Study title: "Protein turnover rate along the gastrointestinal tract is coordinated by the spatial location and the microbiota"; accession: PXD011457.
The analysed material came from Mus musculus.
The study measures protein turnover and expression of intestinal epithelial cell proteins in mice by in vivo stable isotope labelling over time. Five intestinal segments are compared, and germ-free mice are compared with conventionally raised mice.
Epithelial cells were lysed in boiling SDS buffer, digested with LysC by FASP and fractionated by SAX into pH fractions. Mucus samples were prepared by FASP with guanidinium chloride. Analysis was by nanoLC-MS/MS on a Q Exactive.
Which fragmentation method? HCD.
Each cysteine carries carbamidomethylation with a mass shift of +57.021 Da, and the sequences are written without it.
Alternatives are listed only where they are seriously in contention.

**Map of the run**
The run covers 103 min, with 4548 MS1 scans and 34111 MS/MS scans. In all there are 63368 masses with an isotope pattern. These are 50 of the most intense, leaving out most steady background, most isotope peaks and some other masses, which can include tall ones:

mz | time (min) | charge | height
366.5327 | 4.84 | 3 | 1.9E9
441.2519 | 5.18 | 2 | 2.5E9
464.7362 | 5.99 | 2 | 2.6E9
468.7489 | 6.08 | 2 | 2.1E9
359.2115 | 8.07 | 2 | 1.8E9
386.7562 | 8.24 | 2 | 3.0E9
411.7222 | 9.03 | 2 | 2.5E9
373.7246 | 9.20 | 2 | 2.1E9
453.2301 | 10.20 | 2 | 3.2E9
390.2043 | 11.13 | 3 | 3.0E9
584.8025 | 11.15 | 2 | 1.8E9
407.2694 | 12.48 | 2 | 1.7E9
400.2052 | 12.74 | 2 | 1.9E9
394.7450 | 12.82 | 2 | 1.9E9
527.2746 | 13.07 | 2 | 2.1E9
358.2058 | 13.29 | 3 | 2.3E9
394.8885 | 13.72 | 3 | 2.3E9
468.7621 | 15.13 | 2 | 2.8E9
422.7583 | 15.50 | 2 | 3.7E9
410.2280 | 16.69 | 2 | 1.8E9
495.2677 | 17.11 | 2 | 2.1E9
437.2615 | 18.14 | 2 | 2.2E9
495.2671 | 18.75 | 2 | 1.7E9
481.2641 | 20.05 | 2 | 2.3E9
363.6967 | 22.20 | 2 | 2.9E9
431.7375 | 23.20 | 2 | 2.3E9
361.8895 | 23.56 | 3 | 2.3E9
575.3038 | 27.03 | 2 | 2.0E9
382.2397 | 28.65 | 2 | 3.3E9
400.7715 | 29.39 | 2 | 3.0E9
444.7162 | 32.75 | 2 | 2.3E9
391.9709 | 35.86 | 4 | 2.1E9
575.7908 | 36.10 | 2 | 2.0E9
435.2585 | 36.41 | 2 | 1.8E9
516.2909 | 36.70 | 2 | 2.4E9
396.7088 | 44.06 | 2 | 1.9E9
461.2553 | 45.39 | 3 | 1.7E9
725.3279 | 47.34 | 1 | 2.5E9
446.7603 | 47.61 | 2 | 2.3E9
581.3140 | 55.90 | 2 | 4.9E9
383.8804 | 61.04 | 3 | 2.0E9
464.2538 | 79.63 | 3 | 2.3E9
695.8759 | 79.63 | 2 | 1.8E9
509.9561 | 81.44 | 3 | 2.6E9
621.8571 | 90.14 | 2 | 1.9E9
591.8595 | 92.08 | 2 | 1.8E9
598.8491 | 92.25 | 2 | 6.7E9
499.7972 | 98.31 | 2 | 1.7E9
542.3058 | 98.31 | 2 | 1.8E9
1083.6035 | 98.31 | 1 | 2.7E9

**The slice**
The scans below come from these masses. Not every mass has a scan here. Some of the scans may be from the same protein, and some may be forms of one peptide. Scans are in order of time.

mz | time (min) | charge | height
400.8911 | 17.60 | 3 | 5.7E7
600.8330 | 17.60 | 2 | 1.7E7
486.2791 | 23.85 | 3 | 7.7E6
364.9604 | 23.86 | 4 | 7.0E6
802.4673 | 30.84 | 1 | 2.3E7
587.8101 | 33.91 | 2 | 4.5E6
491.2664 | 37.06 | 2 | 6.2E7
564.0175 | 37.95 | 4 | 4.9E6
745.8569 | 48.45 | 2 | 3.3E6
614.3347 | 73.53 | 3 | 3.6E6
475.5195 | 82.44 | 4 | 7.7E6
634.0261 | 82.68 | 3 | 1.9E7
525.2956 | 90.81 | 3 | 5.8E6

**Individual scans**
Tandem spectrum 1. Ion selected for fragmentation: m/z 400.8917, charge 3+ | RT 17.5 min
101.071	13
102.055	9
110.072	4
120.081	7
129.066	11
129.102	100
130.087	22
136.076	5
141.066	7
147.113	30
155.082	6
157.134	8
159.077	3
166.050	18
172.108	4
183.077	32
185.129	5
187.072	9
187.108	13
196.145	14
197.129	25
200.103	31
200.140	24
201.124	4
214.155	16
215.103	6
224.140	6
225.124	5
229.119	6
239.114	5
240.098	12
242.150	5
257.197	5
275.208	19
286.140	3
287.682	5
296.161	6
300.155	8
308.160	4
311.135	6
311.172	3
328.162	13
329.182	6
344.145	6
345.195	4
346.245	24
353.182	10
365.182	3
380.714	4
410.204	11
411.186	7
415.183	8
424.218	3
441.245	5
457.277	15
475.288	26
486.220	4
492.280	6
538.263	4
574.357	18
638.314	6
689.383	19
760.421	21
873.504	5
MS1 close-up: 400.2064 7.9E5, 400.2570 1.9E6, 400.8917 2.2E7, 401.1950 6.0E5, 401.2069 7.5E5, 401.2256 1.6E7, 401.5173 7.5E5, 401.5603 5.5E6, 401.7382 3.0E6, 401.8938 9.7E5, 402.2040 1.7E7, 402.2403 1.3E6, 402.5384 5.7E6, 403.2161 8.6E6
Putative peptide: AQQLADVEAKK [secure, 99%]
From: Major vault protein (Mvp, Q9EQK5)
What each peak is:
147.113	y1
275.208	y2
346.245	y3
475.288	y4
574.357	y5
287.682	y5²⁺
689.383	y6
345.195	y6²⁺
760.421	y7
380.714	y7²⁺
873.504	y8
200.103	b2
328.162	b3
441.245	b4
129.102	y1-H2O
130.087	y1-NH3
257.197	y2-H2O
457.277	y4-H2O
492.280	y9-H2O²⁺
183.077	b2-NH3
311.135	b3-NH3
424.218	b4-NH3
172.108	a2
157.134	int(LA-CO)
159.077	int(AD-CO)
185.129	int(LA)
187.072	int(AD)
187.108	int(DV-CO)
200.140	int(AK)
201.124	int(VE-CO)
214.155	int(QL-CO)
215.103	int(DV)
229.119	int(VE)
242.150	int(QL)
286.140	int(ADV)
300.155	int(LAD)
311.172	int(EAK-H2O)
329.182	int(EAK)
344.145	int(DVE)
415.183	int(ADVE)
101.071	Q immonium
102.055	E immonium

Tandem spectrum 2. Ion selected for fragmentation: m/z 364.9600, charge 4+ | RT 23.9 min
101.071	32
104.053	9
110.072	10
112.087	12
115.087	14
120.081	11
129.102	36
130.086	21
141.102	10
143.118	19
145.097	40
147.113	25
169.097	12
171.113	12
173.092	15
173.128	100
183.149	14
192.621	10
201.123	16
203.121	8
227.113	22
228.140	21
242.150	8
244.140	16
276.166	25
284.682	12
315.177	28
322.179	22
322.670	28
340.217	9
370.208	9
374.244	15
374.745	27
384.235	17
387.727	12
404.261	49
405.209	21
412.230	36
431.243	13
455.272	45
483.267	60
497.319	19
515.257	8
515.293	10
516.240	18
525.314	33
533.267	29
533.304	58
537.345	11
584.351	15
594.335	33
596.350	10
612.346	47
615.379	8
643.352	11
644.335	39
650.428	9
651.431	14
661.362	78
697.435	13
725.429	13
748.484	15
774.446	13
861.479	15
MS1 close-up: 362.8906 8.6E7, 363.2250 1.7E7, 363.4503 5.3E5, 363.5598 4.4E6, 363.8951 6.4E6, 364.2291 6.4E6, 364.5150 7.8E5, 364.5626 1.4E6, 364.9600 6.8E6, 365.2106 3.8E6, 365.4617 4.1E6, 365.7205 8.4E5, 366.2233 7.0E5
Putative peptide: ASRPALSLQETRK [secure, 99%]
From: Mitogen-activated protein kinase kinase kinase 2 (Map3k2, Q61083)
What each peak is:
147.113	y1
404.261	y3
533.304	y4
661.362	y5
774.446	y6
387.727	y6²⁺
861.479	y7
431.243	y7²⁺
315.177	b3
412.230	b4
483.267	b5
596.350	b6
129.102	y1-H2O
130.086	y1-NH3
515.293	y4-H2O
643.352	y5-H2O
644.335	y5-NH3
322.179	y5-H2O²⁺
322.670	y5-NH3²⁺
384.235	a4
455.272	a5
515.257	int(QETR)
101.071	Q immonium
112.087	R-NH3 immonium

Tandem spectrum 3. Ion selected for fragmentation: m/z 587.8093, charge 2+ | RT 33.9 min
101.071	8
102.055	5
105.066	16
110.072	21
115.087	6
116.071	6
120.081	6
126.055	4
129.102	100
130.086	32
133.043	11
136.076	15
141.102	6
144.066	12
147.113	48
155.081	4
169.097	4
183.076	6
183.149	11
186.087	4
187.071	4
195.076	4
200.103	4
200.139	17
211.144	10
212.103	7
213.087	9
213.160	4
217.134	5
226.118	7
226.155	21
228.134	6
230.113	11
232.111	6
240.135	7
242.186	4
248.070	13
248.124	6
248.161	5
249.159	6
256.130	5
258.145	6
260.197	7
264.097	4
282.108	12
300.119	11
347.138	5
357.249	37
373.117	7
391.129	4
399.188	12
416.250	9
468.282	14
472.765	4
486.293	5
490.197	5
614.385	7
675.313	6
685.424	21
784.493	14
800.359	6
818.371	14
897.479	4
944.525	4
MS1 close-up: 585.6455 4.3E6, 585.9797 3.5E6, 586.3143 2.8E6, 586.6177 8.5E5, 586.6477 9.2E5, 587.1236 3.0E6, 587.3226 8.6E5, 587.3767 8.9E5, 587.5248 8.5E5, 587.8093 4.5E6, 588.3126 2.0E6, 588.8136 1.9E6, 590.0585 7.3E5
Putative peptide: (+42.01)-TSCVAKEPIK [secure, 99%]
From: Aspartoacylase (Aspa, Q8R3P0)
What each peak is:
147.113	y1
260.197	y2
357.249	y3
486.293	y4
614.385	y5
685.424	y6
784.493	y7
944.525	y8
472.765	y8²⁺
144.066	b1
391.129	b3
490.197	b4
818.371	b7
129.102	y1-H2O
130.086	y1-NH3
242.186	y2-H2O
468.282	y4-H2O
213.087	b2-H2O
373.117	b3-H2O
800.359	b7-H2O
116.071	a1
347.138	int(SCV)
102.055	E immonium
133.043	C(cam) immonium

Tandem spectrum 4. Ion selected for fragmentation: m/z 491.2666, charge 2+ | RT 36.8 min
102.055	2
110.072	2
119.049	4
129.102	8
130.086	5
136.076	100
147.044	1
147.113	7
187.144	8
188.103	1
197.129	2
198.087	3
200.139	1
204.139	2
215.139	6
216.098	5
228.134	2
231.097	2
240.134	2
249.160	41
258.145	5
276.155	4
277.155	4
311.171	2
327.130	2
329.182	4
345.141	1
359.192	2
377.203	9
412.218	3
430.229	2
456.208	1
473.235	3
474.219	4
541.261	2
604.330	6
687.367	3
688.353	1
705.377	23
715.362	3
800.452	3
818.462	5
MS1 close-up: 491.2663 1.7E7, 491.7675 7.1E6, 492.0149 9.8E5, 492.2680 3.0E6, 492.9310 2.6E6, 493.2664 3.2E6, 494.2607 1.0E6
Putative peptide: YLTLNTEK [secure, 99%]
From: Cholinesterase (Bche, Q03311)
What each peak is:
147.113	y1
276.155	y2
377.203	y3
604.330	y5
705.377	y6
818.462	y7
277.155	b2
129.102	y1-H2O
130.086	y1-NH3
258.145	y2-H2O
359.192	y3-H2O
473.235	y4-H2O
474.219	y4-NH3
687.367	y6-H2O
800.452	y7-H2O
249.160	a2
187.144	int(LT-CO)
188.103	int(NT-CO)
197.129	int(LT-H2O)
198.087	int(NT-H2O)
200.139	int(LN-CO)
215.139	int(LT)
216.098	int(NT)
228.134	int(LN)
231.097	int(TE)
311.171	int(TLN-H2O)
327.130	int(NTE-H2O)
329.182	int(TLN)
345.141	int(NTE)
430.229	int(TLNT)
102.055	E immonium
136.076	Y immonium

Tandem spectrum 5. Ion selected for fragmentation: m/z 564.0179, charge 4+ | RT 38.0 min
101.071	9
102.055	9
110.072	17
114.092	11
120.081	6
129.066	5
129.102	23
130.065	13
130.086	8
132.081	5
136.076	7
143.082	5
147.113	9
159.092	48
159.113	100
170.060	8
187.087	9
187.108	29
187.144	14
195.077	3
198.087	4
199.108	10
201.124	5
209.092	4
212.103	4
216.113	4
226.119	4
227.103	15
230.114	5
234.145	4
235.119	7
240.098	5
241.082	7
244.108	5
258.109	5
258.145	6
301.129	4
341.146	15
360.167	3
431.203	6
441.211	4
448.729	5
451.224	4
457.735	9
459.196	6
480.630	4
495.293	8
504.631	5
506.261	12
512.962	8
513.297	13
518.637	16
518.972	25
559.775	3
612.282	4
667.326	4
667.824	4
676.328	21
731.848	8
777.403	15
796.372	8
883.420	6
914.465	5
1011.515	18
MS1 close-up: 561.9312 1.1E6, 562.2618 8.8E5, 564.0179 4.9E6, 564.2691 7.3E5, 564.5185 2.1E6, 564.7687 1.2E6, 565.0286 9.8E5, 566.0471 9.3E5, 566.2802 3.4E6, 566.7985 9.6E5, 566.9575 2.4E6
Putative peptide: SVASGGWQEPENPHTQRMNK [probable, 90%]
From: Dynactin subunit 4 (Dctn4, Q8CBY8)
What each peak is:
147.113	y1
777.403	y6
914.465	y7
457.735	y7²⁺
1011.515	y8
506.261	y8²⁺
676.328	y11²⁺
451.224	y11³⁺
187.108	b2
258.145	b3
129.102	y1-H2O
130.086	y1-NH3
448.729	y7-H2O²⁺
667.326	y11-H2O²⁺
731.848	y12-H2O²⁺
796.372	y13-NH3²⁺
441.211	b6-H2O
159.113	a2
199.108	int(EP-CO)
209.092	int(EP-H2O)
212.103	int(NP)
216.113	int(GW-CO)
227.103	int(EP)
230.114	int(TQ)
235.119	int(PH)
240.098	int(QE-H2O)
244.108	int(GW)
258.109	int(QE)
301.129	int(GGW)
341.146	int(PEN)
101.071	Q immonium
102.055	E immonium
110.072	H immonium
159.092	W immonium
667.824	y11-H2O²⁺ isotope

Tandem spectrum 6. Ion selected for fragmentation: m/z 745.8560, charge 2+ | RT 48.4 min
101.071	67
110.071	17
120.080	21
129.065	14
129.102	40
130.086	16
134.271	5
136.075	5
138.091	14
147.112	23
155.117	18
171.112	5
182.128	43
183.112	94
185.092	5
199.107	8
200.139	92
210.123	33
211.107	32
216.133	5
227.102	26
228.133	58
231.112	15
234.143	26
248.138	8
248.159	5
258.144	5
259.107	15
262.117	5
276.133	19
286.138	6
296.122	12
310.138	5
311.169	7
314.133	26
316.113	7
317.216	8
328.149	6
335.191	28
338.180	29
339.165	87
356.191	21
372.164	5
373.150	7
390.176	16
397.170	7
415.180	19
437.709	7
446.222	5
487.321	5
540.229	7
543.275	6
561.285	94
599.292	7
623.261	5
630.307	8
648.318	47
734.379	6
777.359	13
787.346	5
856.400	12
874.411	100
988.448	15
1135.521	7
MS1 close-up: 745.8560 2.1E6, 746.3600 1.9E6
Putative peptide: QVQFNPESPETSK [probable, 90%]
From: Mitogen-activated protein kinase kinase kinase 2 (Map3k2, Q61083)
What each peak is:
147.112	y1
234.143	y2
335.191	y3
561.285	y5
648.318	y6
777.359	y7
874.411	y8
437.709	y8²⁺
988.448	y9
1135.521	y10
228.133	b2
356.191	b3
129.102	y1-H2O
130.086	y1-NH3
216.133	y2-H2O
446.222	y4-H2O
543.275	y5-H2O
630.307	y6-H2O
856.400	y8-H2O
210.123	b2-H2O
211.107	b2-NH3
338.180	b3-H2O
339.165	b3-NH3
599.292	b5-H2O
101.071	a1
200.139	a2
185.092	int(SP)
199.107	int(PE-CO)
227.102	int(PE)
248.138	int(QF-CO)
262.117	int(FN)
276.133	int(QF)
296.122	int(PES-H2O)
310.138	int(PET-H2O)
314.133	int(PES)
328.149	int(PET)
390.176	int(QFN)
415.180	int(SPET)
540.229	int(PESPE)
120.080	F immonium

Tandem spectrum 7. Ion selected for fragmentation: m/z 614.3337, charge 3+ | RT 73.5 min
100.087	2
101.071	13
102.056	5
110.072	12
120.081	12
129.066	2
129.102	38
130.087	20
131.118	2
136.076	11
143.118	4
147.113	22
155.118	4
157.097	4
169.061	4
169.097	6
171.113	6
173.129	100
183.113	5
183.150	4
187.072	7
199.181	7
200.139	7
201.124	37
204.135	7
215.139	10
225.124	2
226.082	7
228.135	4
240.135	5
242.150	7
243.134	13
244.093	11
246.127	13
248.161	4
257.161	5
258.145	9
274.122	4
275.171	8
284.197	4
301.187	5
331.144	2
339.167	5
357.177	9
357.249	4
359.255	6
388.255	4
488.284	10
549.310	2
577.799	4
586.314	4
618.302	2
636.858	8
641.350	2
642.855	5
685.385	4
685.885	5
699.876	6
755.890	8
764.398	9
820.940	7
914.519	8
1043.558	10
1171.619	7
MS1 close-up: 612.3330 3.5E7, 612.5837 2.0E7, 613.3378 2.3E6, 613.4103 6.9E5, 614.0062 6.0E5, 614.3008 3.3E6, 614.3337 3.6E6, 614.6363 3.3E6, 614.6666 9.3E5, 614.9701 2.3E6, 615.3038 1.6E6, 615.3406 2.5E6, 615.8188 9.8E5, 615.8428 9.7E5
Putative peptide: SLIENLQENQRQLQK [secure, 99%]
From: Pericentrin (Pcnt, P48725)
What each peak is:
147.113	y1
275.171	y2
388.255	y3
914.519	y7
1043.558	y8
1171.619	y9
586.314	y9²⁺
642.855	y10²⁺
699.876	y11²⁺
764.398	y12²⁺
820.940	y13²⁺
201.124	b2
129.102	y1-H2O
130.087	y1-NH3
257.161	y2-H2O
258.145	y2-NH3
577.799	y9-NH3²⁺
755.890	y12-NH3²⁺
183.113	b2-H2O
173.129	a2
200.139	int(NL-CO)
215.139	int(IE-CO)
225.124	int(IE-H2O)
226.082	int(EN-H2O)
228.135	int(NL)
242.150	int(LQ)
243.134	int(IE)
244.093	int(EN)
339.167	int(IEN-H2O)
357.177	int(IEN)
101.071	Q immonium
102.056	E immonium

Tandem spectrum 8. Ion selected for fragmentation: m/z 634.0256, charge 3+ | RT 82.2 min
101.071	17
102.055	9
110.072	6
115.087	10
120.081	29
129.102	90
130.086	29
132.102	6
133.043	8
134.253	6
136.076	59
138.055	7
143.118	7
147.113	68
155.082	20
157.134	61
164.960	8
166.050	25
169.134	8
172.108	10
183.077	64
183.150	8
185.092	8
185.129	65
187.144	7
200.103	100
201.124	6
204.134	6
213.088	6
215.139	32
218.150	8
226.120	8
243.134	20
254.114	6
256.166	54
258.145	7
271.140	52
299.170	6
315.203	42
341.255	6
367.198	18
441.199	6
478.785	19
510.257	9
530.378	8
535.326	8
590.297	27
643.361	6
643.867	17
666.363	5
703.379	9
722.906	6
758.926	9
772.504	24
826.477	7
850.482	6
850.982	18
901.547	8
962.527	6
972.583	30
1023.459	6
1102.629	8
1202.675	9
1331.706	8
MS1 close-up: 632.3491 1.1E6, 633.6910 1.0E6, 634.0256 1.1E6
Putative peptide: AQALAIETEAELERVKK with an M+1 precursor [secure, 99%]
From: Major vault protein (Mvp, Q9EQK5)
What each peak is:
147.113	y1
530.378	y4
772.504	y6
901.547	y7
972.583	y8
1202.675	y10
1331.706	y11
666.363	y11²⁺
722.906	y12²⁺
850.482	y15²⁺
200.103	b2
271.140	b3
129.102	y1-H2O
130.086	y1-NH3
183.077	b2-NH3
254.114	b3-NH3
367.198	b4-NH3
172.108	a2
256.166	int(ALA)
101.071	Q immonium
102.055	E immonium
850.982	y15²⁺ isotope

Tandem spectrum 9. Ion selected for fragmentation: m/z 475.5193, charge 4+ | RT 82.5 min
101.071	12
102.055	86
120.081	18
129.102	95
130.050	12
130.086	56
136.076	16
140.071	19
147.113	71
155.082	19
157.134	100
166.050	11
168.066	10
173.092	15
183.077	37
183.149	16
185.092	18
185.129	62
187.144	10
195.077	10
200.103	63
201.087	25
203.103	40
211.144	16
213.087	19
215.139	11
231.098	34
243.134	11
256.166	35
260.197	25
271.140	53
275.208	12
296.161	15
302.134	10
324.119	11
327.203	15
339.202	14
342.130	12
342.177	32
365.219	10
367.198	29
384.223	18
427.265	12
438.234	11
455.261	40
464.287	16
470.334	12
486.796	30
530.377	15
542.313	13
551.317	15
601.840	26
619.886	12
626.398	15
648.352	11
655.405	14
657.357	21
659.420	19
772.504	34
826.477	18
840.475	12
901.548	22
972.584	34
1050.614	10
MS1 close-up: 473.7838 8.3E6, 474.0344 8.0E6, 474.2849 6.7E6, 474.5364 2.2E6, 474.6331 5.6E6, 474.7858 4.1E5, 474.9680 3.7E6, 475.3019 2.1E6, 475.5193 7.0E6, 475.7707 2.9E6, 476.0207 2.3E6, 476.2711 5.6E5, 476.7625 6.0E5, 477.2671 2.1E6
Putative peptide: AQALAIETEAELERVKK [secure, 99%]
From: Major vault protein (Mvp, Q9EQK5)
What each peak is:
147.113	y1
275.208	y2
530.377	y4
659.420	y5
772.504	y6
901.548	y7
972.584	y8
486.796	y8²⁺
551.317	y9²⁺
601.840	y10²⁺
200.103	b2
271.140	b3
384.223	b4
455.261	b5
129.102	y1-H2O
130.086	y1-NH3
542.313	y9-H2O²⁺
657.357	y11-H2O²⁺
183.077	b2-NH3
367.198	b4-NH3
438.234	b5-NH3
427.265	a5
256.166	int(ALA)
302.134	int(TEA)
101.071	Q immonium
102.055	E immonium

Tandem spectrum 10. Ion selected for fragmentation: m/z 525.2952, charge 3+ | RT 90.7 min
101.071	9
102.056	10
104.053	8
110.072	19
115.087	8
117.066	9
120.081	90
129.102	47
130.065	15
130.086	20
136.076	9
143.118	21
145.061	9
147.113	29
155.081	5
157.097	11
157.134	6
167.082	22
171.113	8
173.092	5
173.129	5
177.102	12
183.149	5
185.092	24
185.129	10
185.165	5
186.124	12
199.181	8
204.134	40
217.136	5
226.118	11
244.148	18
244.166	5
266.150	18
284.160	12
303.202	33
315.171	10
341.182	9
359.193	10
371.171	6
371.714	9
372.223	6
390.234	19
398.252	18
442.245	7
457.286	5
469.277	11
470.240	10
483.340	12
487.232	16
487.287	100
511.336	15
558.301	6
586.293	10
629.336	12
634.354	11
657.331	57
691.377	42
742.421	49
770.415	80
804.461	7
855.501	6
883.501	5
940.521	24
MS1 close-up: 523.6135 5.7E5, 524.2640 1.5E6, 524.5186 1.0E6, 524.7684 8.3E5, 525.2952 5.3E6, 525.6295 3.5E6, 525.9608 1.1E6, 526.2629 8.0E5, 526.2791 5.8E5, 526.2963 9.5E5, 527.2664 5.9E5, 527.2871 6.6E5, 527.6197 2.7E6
Putative peptide: SGDARVALIGFPSVGK [secure, 99%]
From: Developmentally-regulated GTP-binding protein 2 (Drg2, Q9QXB9)
What each peak is:
147.113	y1
204.134	y2
303.202	y3
390.234	y4
487.287	y5
244.148	y5²⁺
634.354	y6
691.377	y7
804.461	y8
145.061	b2
586.293	b6
657.331	b7
770.415	b8
883.501	b9
940.521	b10
129.102	y1-H2O
130.086	y1-NH3
186.124	y2-H2O
372.223	y4-H2O
469.277	y5-H2O
117.066	a2
558.301	a6
629.336	a7
742.421	a8
855.501	a9
143.118	int(VA-CO)
157.097	int(VG)
157.134	int(AL-CO)
167.082	int(PS-H2O)
171.113	int(VA)
185.092	int(PS)
185.129	int(AL)
266.150	int(PSV-H2O)
284.160	int(PSV)
341.182	int(PSVG)
398.252	int(ARVA)
120.081	F immonium

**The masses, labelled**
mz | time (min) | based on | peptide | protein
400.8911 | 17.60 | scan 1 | AQQLADVEAKK | Mvp
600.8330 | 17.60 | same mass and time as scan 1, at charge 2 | AQQLADVEAKK | Mvp
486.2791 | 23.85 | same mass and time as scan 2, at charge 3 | ASRPALSLQETRK | Map3k2
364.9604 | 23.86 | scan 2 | ASRPALSLQETRK | Map3k2
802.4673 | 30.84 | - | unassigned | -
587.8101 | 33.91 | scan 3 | (+42.01)-TSCVAKEPIK | Aspa
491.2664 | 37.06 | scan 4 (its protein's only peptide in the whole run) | YLTLNTEK | Bche (rests on one peptide)
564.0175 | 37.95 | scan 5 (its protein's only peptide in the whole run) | SVASGGWQEPENPHTQRMNK | Dctn4 (rests on one peptide)
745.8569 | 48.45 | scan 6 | QVQFNPESPETSK | Map3k2
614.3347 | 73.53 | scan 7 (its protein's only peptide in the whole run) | SLIENLQENQRQLQK | Pcnt (rests on one peptide)
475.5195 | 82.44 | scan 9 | AQALAIETEAELERVKK | Mvp
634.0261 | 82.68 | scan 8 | AQALAIETEAELERVKK with an M+1 precursor | Mvp
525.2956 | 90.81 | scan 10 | SGDARVALIGFPSVGK | Drg2

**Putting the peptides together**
- Scans 1, 8 and 9: 2 peptides of Major vault protein (Mvp, Q9EQK5). These scans cover residues 748-764 and 784-794 of its 861 residues.
- Scans 2 and 6: 2 peptides of Mitogen-activated protein kinase kinase kinase 2 (Map3k2, Q61083). These scans cover residues 20-32 and 386-398 of its 619 residues.